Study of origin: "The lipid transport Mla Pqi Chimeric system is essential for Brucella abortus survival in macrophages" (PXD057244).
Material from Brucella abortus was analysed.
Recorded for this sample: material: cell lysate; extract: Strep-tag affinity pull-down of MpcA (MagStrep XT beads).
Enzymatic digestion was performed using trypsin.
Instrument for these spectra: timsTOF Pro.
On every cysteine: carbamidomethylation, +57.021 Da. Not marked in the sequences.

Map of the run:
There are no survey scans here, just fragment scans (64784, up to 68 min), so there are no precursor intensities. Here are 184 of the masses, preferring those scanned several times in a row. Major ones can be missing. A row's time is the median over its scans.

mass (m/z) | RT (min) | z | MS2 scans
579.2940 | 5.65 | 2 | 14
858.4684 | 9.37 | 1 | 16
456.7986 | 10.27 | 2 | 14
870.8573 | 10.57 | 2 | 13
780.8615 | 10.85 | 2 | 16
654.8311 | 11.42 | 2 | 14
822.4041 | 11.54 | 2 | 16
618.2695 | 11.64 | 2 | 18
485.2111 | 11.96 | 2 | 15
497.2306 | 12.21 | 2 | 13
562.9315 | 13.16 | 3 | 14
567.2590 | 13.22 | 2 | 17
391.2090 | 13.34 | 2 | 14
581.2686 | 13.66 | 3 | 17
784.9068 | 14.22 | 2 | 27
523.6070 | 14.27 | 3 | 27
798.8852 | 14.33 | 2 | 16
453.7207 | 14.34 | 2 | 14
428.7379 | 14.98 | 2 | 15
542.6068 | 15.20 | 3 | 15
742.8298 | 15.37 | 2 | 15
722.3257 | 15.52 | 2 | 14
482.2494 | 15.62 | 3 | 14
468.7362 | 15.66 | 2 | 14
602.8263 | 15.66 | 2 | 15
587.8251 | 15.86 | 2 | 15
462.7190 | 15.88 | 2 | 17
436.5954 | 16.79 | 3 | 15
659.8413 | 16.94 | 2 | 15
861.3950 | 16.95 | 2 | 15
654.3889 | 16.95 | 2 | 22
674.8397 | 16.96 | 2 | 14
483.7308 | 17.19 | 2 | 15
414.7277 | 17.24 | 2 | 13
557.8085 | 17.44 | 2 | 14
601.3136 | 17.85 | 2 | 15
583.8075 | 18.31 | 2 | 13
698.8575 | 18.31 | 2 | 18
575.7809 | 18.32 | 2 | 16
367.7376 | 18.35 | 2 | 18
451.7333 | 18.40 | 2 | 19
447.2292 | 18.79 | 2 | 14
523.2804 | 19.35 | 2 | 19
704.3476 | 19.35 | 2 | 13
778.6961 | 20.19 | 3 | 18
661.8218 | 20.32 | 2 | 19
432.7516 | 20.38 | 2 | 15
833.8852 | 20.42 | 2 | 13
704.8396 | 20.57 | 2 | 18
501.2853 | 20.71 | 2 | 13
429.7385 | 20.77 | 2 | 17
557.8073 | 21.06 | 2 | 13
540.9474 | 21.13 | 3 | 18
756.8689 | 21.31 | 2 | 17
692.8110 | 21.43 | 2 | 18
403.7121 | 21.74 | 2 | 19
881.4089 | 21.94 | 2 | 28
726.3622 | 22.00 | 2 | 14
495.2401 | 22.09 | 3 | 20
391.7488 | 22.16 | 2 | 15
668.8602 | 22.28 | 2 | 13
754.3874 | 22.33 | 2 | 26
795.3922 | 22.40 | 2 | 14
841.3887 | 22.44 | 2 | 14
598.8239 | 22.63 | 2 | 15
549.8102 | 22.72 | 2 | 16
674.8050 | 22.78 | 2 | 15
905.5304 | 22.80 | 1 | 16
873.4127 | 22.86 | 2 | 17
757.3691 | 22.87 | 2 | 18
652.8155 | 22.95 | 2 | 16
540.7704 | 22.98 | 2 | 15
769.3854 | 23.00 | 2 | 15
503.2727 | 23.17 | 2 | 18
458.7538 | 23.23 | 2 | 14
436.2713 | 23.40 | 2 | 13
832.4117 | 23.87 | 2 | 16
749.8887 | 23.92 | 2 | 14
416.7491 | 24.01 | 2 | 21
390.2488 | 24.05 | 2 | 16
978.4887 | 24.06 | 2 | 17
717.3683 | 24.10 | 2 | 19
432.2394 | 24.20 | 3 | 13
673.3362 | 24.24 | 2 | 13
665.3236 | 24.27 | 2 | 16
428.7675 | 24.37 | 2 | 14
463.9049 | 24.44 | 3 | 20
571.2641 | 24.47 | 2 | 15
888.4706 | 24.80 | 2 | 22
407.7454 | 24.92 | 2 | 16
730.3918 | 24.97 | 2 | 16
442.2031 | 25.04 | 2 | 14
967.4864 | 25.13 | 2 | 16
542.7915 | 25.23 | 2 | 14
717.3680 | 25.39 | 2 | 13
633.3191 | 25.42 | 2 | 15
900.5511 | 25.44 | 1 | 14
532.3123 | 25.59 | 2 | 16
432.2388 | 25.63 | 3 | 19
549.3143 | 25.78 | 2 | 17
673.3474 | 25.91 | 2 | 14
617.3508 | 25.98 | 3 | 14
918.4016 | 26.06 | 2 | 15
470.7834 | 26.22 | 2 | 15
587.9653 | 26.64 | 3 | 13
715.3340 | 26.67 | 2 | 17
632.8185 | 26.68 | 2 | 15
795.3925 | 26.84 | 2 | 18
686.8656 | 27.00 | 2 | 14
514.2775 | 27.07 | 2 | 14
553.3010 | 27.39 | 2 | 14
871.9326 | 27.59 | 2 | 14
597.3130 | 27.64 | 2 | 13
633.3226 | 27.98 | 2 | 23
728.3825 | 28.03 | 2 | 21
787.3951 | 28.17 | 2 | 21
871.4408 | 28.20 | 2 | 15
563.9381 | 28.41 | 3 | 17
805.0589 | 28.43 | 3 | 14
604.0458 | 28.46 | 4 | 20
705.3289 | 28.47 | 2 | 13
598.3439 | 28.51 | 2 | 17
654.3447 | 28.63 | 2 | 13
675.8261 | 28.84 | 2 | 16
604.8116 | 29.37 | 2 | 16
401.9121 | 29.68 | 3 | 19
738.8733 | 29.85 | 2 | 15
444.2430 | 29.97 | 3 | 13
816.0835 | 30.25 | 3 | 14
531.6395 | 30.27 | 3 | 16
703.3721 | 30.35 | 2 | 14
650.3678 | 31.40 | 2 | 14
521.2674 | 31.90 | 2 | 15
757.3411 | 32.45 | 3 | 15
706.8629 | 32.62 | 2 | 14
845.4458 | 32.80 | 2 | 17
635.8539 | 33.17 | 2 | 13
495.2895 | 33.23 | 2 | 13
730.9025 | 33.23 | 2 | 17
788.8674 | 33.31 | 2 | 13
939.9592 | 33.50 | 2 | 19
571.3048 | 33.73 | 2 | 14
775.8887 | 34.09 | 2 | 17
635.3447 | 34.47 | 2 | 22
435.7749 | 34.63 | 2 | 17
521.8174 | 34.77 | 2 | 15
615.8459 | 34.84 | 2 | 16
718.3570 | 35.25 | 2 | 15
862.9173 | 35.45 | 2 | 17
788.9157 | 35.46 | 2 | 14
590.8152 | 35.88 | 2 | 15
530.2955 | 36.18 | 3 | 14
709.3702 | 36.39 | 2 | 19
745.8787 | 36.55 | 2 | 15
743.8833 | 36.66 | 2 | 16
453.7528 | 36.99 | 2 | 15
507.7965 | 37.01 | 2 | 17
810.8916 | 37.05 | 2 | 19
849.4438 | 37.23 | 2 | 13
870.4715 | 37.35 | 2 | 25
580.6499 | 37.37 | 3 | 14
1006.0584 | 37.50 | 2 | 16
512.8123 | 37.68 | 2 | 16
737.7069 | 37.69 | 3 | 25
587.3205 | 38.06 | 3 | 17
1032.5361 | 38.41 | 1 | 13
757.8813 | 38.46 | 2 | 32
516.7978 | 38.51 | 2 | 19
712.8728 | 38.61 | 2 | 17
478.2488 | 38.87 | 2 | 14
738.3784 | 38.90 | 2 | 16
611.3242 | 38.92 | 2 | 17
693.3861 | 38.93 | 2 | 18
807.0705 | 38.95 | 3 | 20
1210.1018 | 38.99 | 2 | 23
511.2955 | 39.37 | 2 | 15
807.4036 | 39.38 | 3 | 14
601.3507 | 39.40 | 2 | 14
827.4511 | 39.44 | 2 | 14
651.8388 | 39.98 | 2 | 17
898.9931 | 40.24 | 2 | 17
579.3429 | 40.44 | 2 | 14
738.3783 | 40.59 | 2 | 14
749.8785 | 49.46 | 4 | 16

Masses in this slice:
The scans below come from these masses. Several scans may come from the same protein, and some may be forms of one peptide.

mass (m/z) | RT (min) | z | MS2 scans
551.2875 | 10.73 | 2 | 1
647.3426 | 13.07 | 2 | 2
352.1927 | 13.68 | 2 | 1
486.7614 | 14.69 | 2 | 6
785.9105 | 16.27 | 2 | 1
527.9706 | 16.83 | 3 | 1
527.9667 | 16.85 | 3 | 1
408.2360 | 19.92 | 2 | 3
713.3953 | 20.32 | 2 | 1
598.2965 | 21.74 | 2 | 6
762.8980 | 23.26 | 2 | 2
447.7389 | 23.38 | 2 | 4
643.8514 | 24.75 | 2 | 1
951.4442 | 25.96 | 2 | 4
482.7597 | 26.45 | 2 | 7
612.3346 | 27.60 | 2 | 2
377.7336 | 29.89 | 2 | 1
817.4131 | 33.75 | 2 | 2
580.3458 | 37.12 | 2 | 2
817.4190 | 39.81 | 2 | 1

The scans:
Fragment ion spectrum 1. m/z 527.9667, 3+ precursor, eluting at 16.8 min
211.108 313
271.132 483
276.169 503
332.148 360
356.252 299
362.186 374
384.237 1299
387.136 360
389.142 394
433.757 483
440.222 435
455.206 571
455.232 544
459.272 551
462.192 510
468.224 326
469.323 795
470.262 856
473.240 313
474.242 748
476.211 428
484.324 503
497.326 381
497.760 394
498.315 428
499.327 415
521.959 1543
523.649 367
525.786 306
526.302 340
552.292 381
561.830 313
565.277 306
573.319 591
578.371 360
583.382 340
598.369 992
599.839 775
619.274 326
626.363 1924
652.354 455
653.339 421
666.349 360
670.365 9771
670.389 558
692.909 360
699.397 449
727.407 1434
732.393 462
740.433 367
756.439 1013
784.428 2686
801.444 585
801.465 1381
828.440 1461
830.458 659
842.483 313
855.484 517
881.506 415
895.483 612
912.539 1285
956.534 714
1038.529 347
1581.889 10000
Peak annotations: 459.272 [y4] | 573.319 [y5] | 670.365 [y6] | 855.484 [y8] | 956.534 [y9] | 599.839 [y11++] | 384.237 [b4] | 497.326 [b5] | 626.363 [b6] | 727.407 [b7] | 784.428 [b8] | 912.539 [b9] | 653.339 [y6-NH3] | 470.262 [y9-NH3++] | 895.483 [b9-NH3] | 598.369 [a6] | 756.439 [a8] | 521.959 [prec-H2O+++] | 1581.889 [prec]
Best hit: RGGLIETGKPNNLGR (almost certain, 99%)
Protein: Uracil-xanthine permease, hypothetical (BruAb2_0565, Q578F2)

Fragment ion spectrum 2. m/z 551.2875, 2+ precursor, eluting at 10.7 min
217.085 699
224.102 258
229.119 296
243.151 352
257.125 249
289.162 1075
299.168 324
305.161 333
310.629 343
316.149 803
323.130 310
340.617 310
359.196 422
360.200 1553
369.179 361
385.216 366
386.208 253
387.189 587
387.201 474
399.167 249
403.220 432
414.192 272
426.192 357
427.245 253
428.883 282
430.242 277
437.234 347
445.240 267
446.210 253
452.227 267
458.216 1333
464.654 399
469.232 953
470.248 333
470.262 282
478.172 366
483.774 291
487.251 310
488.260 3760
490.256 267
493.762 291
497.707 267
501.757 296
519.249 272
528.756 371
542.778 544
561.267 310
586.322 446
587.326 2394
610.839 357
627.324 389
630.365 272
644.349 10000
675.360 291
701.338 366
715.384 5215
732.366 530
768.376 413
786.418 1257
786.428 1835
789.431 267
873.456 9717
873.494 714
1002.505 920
Peak annotations: 289.162 [y3] | 360.200 [y4] | 488.260 [y5] | 587.326 [y6] | 644.349 [y7] | 715.384 [y8] | 786.418 [y9] | 873.456 [y10] | 437.234 [y10++] | 1002.505 [y11] | 501.757 [y11++] | 229.119 [b2] | 316.149 [b3] | 387.189 [b4] | 627.324 [y7-NH3] | 369.179 [b4-H2O] | 359.196 [a4] | 542.778 [prec-NH3++] | 257.125 [internal QAG]
Best hit: VESAAGVQAGGR (almost certain, 99%)
Protein: Uracil-xanthine permease, hypothetical (BruAb2_0565, Q578F2)

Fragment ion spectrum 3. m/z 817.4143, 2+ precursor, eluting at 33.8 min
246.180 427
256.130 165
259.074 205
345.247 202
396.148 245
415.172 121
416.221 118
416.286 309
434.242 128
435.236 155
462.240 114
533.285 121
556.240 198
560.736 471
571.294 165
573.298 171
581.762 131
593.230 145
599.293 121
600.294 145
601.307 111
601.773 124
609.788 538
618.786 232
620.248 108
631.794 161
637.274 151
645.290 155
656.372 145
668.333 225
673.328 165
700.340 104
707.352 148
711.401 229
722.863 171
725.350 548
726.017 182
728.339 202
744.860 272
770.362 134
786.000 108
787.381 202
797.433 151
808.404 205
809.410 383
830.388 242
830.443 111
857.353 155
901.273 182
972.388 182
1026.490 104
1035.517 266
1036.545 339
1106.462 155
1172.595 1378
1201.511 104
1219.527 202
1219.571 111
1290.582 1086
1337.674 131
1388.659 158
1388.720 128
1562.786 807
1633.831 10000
Peak annotations: 246.180 [y2] | 345.247 [y3] | 416.286 [y4] | 1035.517 [y9] | 1172.595 [y10] | 668.333 [y11++] | 725.350 [y12++] | 1562.786 [y13] | 462.240 [b4] | 599.293 [b5] | 728.339 [b6] | 972.388 [b8] | 645.290 [b11++] | 1388.659 [b12] | 1201.511 [b10-NH3] | 434.242 [a4] | 571.294 [a5] | 700.340 [a6] | 808.404 [prec-H2O++] | 396.148 [internal HEE] | 415.172 [internal NYH]
Best hit: AINYHEEDFVAVVK (almost certain, 99%)
Protein: Alcohol dehydrogenase, zinc-containing (BruAb1_1723, Q57BE2)

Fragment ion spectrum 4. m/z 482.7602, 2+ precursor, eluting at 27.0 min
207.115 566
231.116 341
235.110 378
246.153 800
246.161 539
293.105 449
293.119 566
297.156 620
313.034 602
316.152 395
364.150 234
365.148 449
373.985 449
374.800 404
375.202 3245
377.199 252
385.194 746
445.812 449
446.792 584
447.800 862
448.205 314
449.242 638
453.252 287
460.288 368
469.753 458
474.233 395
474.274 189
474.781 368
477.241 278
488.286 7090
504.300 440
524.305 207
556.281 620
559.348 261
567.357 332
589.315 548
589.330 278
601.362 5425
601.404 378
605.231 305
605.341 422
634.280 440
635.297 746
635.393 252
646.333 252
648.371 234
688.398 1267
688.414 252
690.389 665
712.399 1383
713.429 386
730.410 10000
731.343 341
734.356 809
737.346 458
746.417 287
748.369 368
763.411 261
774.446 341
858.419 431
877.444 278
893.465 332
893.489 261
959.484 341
Peak annotations: 246.153 [y2] | 375.202 [y3] | 488.286 [y4] | 601.362 [y5] | 730.410 [y6] | 893.465 [y7] | 235.110 [b2] | 364.150 [b3] | 477.241 [b4] | 712.399 [y6-H2O] | 207.115 [a2] | 449.242 [a4]
Best hit: AYEILEAR (almost certain, 99%)
Protein: Ribosome maturation factor RimM (rimM, Q57AY3)

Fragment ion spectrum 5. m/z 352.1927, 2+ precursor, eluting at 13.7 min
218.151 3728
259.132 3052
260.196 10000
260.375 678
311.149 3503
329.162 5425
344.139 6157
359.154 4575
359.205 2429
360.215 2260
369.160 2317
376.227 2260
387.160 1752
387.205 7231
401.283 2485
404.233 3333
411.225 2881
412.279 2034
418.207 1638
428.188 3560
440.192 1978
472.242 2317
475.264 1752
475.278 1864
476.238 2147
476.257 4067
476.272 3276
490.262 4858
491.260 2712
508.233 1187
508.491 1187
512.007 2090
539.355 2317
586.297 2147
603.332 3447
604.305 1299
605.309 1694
Peak annotations: no ion series assigned
Best hit: none found

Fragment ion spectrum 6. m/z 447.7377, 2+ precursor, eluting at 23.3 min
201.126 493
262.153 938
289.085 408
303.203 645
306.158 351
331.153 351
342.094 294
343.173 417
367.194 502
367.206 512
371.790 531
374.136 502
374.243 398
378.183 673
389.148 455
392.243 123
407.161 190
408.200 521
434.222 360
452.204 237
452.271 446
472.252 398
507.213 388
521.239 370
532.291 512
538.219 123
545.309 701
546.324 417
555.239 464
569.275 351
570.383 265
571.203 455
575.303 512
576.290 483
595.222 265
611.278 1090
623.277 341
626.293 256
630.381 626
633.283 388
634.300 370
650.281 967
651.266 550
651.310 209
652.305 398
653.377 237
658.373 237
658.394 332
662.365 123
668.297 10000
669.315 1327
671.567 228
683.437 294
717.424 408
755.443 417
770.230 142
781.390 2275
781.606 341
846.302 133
Peak annotations: 262.153 [y2] | 611.278 [y5] | 668.297 [y6] | 781.390 [y7] | 507.213 [y4-NH3] | 650.281 [y6-H2O] | 651.266 [y6-NH3]
Best hit: LIGSFDSR (almost certain, 98%)
Protein: histidine kinase (ntrY, Q57D22)

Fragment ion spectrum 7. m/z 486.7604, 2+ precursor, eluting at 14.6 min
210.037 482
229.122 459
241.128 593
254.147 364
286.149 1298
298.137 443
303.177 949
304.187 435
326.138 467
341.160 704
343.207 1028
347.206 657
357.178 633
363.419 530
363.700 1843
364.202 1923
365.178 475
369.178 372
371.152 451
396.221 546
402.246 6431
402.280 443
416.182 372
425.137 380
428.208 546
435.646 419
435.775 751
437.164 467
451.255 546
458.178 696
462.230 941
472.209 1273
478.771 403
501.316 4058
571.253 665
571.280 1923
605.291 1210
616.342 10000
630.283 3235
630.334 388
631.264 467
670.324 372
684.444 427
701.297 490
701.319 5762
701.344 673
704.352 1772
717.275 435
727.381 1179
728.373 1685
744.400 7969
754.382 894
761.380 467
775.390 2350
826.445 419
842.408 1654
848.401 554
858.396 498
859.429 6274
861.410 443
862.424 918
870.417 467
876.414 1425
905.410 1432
Peak annotations: 303.177 [y2] | 402.246 [y3] | 501.316 [y4] | 616.342 [y5] | 744.400 [y6] | 859.429 [y7] | 229.122 [b2] | 357.178 [b3] | 472.209 [b4] | 571.280 [b5] | 286.149 [y2-NH3] | 727.381 [y6-NH3] | 363.700 [y6-H2O++] | 842.408 [y7-NH3]
Best hit: LDQDVVQR (almost certain, 99%)
Protein: BrnA antitoxin family protein (BruAb1_0980, Q57DF1)

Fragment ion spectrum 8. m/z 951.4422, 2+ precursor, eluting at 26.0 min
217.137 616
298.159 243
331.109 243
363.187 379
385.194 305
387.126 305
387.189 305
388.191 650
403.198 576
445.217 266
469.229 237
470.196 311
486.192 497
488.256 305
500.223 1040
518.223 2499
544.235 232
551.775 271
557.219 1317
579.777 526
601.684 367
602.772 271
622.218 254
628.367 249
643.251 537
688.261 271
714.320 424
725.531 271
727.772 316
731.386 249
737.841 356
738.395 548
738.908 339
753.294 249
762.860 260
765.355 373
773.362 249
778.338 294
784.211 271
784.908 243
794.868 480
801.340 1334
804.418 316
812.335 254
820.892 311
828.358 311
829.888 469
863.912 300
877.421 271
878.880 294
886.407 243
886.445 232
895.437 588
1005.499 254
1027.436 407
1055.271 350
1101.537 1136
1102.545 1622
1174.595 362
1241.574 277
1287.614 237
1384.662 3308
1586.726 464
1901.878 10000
Peak annotations: 804.418 [y7] | 1101.537 [y10] | 1287.614 [y12] | 1384.662 [y13] | 1586.726 [y15] | 403.198 [b4] | 518.223 [b5] | 801.340 [b8] | 1027.436 [b10] | 877.421 [y17-NH3++] | 298.159 [b3-H2O] | 385.194 [b4-H2O] | 500.223 [b5-H2O] | 217.137 [a2] | 1901.878 [prec] | 387.189 [internal IASD] | 643.251 [internal PEATDE]
Best hit: MIASDPDAPEATDEQLAK (highly likely, 90%)
Protein: BrnA antitoxin family protein (BruAb1_0980, Q57DF1)

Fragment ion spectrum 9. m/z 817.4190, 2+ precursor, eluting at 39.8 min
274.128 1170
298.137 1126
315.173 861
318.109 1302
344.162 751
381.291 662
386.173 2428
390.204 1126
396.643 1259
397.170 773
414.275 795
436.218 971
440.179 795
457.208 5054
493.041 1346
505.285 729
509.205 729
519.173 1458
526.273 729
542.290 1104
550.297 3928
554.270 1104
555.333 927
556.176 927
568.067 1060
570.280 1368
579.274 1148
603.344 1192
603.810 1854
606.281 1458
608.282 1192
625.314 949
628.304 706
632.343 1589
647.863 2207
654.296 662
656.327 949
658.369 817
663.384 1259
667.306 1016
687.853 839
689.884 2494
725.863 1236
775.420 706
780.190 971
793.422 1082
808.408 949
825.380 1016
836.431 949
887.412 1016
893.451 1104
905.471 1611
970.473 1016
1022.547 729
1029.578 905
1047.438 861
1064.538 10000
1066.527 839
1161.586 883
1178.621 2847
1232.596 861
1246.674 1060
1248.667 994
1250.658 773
Peak annotations: 550.297 [y4] | 663.384 [y5] | 1064.538 [y9] | 1248.667 [y11] | 386.173 [b4] | 457.208 [b5] | 570.280 [b6] | 440.179 [b5-NH3] | 667.306 [b7-NH3] | 825.380 [b9-NH3] | 1066.527 [b11-H2O] | 808.408 [prec-H2O++] | 390.204 [internal ELF]
Best hit: NAAEALNGTELFIDR (highly likely, 90%)
Protein: Ribosome maturation factor RimM (rimM, Q57AY3)

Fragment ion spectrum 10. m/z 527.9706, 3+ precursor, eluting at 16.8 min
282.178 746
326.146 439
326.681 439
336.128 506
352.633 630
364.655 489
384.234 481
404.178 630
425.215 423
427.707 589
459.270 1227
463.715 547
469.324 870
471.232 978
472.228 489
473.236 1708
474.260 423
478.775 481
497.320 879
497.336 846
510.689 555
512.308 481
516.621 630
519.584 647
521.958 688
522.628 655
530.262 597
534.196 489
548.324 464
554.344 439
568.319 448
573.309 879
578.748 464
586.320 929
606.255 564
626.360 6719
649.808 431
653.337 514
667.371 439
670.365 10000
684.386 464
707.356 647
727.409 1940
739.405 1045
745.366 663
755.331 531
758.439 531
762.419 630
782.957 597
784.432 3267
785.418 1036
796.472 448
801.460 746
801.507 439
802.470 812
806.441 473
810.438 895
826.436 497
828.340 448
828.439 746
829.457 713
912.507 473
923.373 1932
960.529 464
The same precursor as scan 1 and at about the same time. The peaks in common include scan 1's b4, b5, b6, b7, b8, y4, y5 and y6.
Peak annotations: 459.270 [y4] | 573.309 [y5] | 670.365 [y6] | 478.775 [y9++] | 384.234 [b4] | 497.320 [b5] | 626.360 [b6] | 727.409 [b7] | 784.432 [b8] | 653.337 [y6-NH3] | 667.371 [b13-NH3++] | 469.324 [a5] | 521.958 [prec-H2O+++] | 326.146 [internal PNN]
Best hit: RGGLIETGKPNNLGR (highly likely, 90%)
Protein: Uracil-xanthine permease, hypothetical (BruAb2_0565, Q578F2)

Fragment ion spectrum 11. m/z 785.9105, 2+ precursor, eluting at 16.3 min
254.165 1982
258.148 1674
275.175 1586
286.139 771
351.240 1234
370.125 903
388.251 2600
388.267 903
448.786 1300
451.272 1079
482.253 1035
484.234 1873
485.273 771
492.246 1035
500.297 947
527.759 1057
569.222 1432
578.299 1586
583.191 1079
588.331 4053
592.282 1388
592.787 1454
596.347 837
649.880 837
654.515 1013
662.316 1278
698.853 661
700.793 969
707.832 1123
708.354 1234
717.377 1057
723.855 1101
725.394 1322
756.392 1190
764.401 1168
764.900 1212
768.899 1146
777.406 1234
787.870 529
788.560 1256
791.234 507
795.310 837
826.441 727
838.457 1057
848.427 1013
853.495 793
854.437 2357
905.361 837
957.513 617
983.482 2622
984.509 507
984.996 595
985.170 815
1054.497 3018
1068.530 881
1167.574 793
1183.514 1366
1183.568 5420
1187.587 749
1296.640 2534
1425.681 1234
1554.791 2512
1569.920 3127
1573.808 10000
Peak annotations: 275.175 [y2] | 388.251 [y3] | 588.331 [y5] | 717.377 [y6] | 254.165 [b2] | 596.347 [b5] | 725.394 [b6] | 854.437 [b7] | 983.482 [b8] | 492.246 [b8++] | 1054.497 [b9] | 527.759 [b9++] | 1183.568 [b10] | 592.282 [b10++] | 1296.640 [b11] | 258.148 [y2-NH3] | 698.853 [y12-H2O++] | 451.272 [b4-NH3] | 708.354 [b6-NH3] | 826.441 [a7] | 777.406 [prec-NH3++] | 592.787 [b10++ M+1]
Best hit: RPLTQEEEAEIQK (almost certain, 99%)
Protein: BrnA antitoxin family protein (BruAb1_0980, Q57DF1)

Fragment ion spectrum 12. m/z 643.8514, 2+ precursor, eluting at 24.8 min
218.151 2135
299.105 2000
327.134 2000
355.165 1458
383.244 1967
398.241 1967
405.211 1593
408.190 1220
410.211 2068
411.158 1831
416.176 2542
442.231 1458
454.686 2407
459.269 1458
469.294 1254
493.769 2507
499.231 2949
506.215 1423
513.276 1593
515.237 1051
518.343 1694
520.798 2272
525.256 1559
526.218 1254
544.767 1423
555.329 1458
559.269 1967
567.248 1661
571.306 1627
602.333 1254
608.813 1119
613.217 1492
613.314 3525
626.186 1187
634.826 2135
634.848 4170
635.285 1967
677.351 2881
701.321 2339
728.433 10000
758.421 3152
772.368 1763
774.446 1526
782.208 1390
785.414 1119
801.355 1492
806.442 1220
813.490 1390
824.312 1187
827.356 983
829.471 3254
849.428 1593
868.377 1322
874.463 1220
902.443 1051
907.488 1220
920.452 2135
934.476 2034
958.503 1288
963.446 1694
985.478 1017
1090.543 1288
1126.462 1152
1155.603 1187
Peak annotations: 218.151 [y2] | 728.433 [y8] | 829.471 [y9] | 559.269 [b5] | 520.798 [y11-H2O++] | 1155.603 [y12-H2O] | 907.488 [b9-H2O] | 634.848 [prec-H2O++]
Best hit: LDTQTPVGLSGAK (highly likely, 90%)
Protein: N-acetylneuraminate epimerase (nanM, Q577K1)

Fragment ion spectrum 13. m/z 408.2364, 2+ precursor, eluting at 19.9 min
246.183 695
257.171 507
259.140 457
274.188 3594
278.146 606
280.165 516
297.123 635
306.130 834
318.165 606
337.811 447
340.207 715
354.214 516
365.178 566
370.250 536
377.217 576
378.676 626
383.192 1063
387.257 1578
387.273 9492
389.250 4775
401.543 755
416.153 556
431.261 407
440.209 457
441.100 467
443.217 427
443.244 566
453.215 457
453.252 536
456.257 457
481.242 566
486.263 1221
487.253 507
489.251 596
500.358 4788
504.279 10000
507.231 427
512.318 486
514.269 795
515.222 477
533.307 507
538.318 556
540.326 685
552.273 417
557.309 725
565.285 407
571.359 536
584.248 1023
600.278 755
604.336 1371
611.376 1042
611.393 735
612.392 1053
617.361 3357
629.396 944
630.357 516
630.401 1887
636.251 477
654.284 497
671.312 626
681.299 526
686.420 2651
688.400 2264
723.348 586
Peak annotations: 274.188 [y2] | 387.273 [y3] | 500.358 [y4] | 629.396 [y5] | 686.420 [y6] | 370.250 [y3-NH3] | 611.393 [y5-H2O]
Best hit: EGEILVR (almost certain, 99%)
Protein: Alcohol dehydrogenase, zinc-containing (BruAb1_1723, Q57BE2)
Probable second peptide in the scan: EAIDLTR/2 at m/z 409.22, with 389.250 [y3] | 504.279 [y4] | 617.361 [y5] | 688.400 [y6]

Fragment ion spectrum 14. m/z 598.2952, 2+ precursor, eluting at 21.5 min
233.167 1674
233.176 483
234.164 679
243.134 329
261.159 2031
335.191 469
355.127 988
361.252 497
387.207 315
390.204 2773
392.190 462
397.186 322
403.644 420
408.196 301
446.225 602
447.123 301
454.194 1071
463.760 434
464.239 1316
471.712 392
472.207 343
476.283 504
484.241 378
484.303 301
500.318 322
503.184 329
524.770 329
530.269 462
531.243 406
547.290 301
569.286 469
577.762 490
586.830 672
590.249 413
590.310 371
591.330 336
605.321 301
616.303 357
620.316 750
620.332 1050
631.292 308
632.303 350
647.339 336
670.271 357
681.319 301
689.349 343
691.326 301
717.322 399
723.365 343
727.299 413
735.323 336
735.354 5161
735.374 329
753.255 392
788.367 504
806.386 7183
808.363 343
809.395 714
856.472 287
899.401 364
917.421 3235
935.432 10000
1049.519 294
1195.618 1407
Peak annotations: no ion series assigned
Best hit: no confident match

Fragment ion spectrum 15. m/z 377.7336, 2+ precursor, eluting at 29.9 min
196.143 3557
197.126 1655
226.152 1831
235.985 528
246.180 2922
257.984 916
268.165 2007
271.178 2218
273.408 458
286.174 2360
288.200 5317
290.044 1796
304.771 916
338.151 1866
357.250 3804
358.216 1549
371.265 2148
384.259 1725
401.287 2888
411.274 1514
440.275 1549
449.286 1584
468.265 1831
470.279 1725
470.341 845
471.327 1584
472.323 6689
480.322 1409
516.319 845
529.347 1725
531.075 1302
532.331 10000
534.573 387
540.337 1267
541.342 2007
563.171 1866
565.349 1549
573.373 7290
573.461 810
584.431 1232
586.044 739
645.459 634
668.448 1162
Peak annotations: 288.200 [y2] | 401.287 [y3] | 472.323 [y4] | 271.178 [y2-NH3] | 384.259 [y3-NH3]
Best hit: GAGPAIIR (about even, 50%); else another sequence or form (about even, 50%)
Protein: cyclic-guanylate-specific phosphodiesterase (BruAb2_0837, Q577F4), if the peptide is right

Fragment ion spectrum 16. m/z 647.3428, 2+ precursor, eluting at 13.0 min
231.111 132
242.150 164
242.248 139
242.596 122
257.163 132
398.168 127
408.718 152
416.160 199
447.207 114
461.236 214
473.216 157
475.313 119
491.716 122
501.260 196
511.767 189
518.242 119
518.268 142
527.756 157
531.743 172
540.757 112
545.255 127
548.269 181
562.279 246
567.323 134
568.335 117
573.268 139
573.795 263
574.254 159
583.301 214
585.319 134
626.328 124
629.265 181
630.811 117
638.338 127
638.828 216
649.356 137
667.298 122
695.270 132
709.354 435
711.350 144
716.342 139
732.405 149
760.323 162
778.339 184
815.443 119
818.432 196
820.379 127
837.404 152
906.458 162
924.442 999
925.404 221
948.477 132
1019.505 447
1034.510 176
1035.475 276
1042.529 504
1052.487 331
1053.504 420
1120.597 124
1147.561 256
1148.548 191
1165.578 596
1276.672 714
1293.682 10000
Peak annotations: no ion series assigned
Best hit: unidentified

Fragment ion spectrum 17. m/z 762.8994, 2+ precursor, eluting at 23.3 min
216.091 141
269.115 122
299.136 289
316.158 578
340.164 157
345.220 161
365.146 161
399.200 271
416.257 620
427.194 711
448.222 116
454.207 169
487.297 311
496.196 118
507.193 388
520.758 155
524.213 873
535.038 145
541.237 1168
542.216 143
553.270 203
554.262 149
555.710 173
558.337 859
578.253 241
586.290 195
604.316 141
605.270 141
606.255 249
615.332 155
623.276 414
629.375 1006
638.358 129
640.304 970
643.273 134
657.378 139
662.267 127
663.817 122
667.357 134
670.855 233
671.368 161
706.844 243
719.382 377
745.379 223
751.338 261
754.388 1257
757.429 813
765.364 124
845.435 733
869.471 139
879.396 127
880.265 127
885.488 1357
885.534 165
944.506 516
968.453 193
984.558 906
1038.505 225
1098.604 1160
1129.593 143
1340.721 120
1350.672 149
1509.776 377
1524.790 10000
Peak annotations: no ion series assigned
Best hit: unidentified

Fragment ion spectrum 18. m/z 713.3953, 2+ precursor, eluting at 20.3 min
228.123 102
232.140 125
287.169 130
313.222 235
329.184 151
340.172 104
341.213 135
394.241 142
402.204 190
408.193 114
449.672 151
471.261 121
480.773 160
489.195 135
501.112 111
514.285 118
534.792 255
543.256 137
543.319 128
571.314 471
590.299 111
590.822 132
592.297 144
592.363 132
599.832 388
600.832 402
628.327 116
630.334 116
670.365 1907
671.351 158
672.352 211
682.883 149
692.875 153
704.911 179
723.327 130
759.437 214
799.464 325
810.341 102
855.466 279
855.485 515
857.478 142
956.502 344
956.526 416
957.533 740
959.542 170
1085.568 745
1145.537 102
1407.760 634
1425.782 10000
Compared with scan 1, this peptide measures about 156.10 Da lighter. Recurring here: that scan's y6, y8, y9 and y11++. Moved by the same mass: scan 1's b7 to 571.314 (b6 here), b8 to 628.327 (b7 here).
Peak annotations: 232.140 [y2] | 670.365 [y6] | 855.485 [y8] | 956.526 [y9] | 1085.568 [y10] | 599.832 [y11++] | 341.213 [b4] | 571.314 [b6] | 628.327 [b7] | 590.822 [y11-H2O++] | 313.222 [a4] | 1425.782 [prec] | 287.169 [internal TGK]
Best hit: GGLIETGKPNNLGR (almost certain, 99%)
Protein: Uracil-xanthine permease, hypothetical (BruAb2_0565, Q578F2)

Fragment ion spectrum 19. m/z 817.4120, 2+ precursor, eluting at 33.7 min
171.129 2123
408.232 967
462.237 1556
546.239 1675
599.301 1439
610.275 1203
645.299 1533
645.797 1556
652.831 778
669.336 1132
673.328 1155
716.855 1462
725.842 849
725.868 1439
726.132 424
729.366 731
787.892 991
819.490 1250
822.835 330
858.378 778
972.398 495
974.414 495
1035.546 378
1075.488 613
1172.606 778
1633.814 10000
Same precursor as scan 3 and at about the same time. Recurring here: scan 3's b4, b5, b11++ and y10.
Peak annotations: 1035.546 [y9] | 1172.606 [y10] | 462.237 [b4] | 599.301 [b5] | 645.299 [b11++] | 716.855 [y12-NH3++] | 645.797 [b11++ M+1]
Best hit: AINYHEEDFVAVVK (highly likely, 90%)
Protein: Alcohol dehydrogenase, zinc-containing (BruAb1_1723, Q57BE2)

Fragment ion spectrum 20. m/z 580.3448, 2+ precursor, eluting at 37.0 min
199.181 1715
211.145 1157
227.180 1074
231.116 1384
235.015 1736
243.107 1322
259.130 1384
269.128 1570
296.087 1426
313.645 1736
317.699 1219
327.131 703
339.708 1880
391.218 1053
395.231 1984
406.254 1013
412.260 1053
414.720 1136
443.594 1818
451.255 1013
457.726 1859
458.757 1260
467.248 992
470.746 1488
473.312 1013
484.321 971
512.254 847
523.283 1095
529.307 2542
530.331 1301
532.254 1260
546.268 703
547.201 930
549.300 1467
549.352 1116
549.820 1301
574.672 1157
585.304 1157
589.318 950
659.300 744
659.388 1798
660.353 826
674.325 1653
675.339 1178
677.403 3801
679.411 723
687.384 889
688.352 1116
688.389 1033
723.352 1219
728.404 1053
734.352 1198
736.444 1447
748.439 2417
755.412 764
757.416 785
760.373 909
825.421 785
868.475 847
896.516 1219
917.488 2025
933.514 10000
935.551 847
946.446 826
Peak annotations: 473.312 [y4] | 530.331 [y5] | 677.403 [y6] | 748.439 [y7] | 933.514 [y9] | 227.180 [b2] | 412.260 [b4] | 687.384 [b7] | 458.757 [y9-NH3++] | 395.231 [b4-NH3] | 199.181 [a2] | 659.388 [a7]
Best hit: LIGQAFGNVIK (almost certain, 99%)
Protein: histidine kinase (ntrY, Q57D22)

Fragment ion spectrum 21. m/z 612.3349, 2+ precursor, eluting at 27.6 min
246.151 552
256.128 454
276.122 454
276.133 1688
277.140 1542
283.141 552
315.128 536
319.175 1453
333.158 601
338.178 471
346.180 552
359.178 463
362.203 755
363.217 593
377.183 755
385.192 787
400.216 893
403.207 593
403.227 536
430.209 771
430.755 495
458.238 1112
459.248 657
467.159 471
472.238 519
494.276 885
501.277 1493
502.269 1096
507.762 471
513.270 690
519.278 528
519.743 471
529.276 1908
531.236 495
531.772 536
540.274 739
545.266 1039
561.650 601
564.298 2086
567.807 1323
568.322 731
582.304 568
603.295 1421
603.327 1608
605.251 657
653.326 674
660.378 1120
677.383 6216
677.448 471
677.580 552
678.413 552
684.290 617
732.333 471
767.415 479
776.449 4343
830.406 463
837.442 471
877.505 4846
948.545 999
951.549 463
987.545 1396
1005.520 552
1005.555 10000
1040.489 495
Peak annotations: 362.203 [y4] | 564.298 [y6] | 677.383 [y7] | 776.449 [y8] | 877.505 [y9] | 948.545 [y10] | 1005.555 [y11] | 276.133 [b3] | 660.378 [b7] | 987.545 [y11-H2O] | 494.276 [y11-H2O++] | 567.807 [y12-H2O++] | 430.209 [b5-H2O] | 529.276 [b6-H2O] | 603.327 [prec-H2O++] | 377.183 [internal FGAT]
Best hit: AFGATVITTAGSK (almost certain, 99%)
Protein: Alcohol dehydrogenase, zinc-containing (BruAb1_1723, Q57BE2)

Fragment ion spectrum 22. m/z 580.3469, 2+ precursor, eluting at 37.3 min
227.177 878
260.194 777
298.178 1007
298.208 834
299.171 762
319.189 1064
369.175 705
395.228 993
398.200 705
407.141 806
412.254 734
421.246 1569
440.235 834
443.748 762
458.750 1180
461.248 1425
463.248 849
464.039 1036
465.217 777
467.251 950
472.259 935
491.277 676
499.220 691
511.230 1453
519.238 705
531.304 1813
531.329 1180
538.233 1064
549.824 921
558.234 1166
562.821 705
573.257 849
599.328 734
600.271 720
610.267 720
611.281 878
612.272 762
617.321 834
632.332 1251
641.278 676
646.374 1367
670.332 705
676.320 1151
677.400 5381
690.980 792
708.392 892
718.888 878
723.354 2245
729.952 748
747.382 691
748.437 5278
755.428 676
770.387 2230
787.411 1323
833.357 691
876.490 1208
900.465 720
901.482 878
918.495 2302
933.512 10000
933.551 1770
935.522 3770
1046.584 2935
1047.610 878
Same precursor as scan 20 and at about the same time. The peaks in common include scan 20's b2, b4, y6, y7 and y9.
Peak annotations: 260.194 [y2] | 677.400 [y6] | 748.437 [y7] | 876.490 [y8] | 933.512 [y9] | 1046.584 [y10] | 227.177 [b2] | 412.254 [b4] | 458.750 [y9-NH3++] | 395.228 [b4-NH3] | 299.171 [internal IGQ]
Best hit: LIGQAFGNVIK (almost certain, 99%)
Protein: histidine kinase (ntrY, Q57D22)

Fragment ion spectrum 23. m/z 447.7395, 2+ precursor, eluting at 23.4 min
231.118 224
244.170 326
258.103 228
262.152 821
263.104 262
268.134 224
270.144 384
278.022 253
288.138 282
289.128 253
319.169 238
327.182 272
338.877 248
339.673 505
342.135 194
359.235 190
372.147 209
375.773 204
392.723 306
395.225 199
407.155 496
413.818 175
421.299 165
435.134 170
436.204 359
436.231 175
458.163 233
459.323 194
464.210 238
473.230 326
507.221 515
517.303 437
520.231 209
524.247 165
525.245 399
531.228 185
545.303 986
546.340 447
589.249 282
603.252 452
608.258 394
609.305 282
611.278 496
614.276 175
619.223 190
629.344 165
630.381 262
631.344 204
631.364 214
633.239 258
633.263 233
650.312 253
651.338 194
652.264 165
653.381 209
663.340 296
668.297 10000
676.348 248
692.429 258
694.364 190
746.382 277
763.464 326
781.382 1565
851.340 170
Same precursor as scan 6 and at about the same time. Recurring here: that scan's y2, y5, y6 and y7.
Peak annotations: 262.152 [y2] | 524.247 [y4] | 611.278 [y5] | 668.297 [y6] | 781.382 [y7] | 507.221 [y4-NH3] | 263.104 [internal FD] | 407.155 [internal GSFD]
Best hit: LIGSFDSR (almost certain, 99%)
Protein: histidine kinase (ntrY, Q57D22)

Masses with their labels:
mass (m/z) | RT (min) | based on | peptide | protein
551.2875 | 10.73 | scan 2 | VESAAGVQAGGR | Uracil-xanthine permease, hypothetical (Q578F2)
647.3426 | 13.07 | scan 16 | no label | -
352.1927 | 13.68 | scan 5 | no label | -
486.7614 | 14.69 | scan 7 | LDQDVVQR | BrnA antitoxin family protein (Q57DF1)
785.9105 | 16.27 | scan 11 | RPLTQEEEAEIQK | BrnA antitoxin family protein (Q57DF1)
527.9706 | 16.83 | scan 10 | RGGLIETGKPNNLGR | Uracil-xanthine permease, hypothetical (Q578F2)
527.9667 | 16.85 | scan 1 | RGGLIETGKPNNLGR | Uracil-xanthine permease, hypothetical (Q578F2)
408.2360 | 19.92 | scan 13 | EGEILVR | Alcohol dehydrogenase, zinc-containing (Q57BE2)
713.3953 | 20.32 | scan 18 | GGLIETGKPNNLGR | Uracil-xanthine permease, hypothetical (Q578F2)
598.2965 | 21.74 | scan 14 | no label | -
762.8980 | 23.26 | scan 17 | no label | -
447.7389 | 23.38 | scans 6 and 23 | LIGSFDSR | ntrY
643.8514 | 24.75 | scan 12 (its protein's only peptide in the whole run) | LDTQTPVGLSGAK | nanM (rests on one peptide)
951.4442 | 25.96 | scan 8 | MIASDPDAPEATDEQLAK | BrnA antitoxin family protein (Q57DF1)
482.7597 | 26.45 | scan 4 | AYEILEAR | rimM
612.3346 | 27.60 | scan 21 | AFGATVITTAGSK | Alcohol dehydrogenase, zinc-containing (Q57BE2)
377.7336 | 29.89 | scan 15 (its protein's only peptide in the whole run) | GAGPAIIR (uncertain) | cyclic-guanylate-specific phosphodiesterase (Q577F4), if the peptide is right (rests on one peptide)
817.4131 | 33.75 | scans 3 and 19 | AINYHEEDFVAVVK | Alcohol dehydrogenase, zinc-containing (Q57BE2)
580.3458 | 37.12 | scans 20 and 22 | LIGQAFGNVIK | ntrY
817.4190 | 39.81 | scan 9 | NAAEALNGTELFIDR | rimM

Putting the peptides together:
- Scans 1, 2, 10 and 18: 3 peptides of Uracil-xanthine permease, hypothetical (BruAb2_0565, Q578F2). These scans cover residues 265-279 and 303-314 of its 430 residues.
- Scans 3, 13, 19 and 21: 3 peptides of Alcohol dehydrogenase, zinc-containing (BruAb1_1723, Q57BE2). These scans cover residues 35-41, 170-182 and 196-209 of its 334 residues.
- Scans 4 and 9: 2 peptides of Ribosome maturation factor RimM (rimM, Q57AY3). These scans cover residues 48-55 and 72-86 of its 189 residues.
- Scans 6, 20, 22 and 23: 2 peptides of histidine kinase (ntrY, Q57D22). These scans cover residues 632-650 of its 774 residues.
- Scans 7, 8 and 11: 3 peptides of BrnA antitoxin family protein (BruAb1_0980, Q57DF1). These scans cover residues 9-39 and 75-82 of its 104 residues.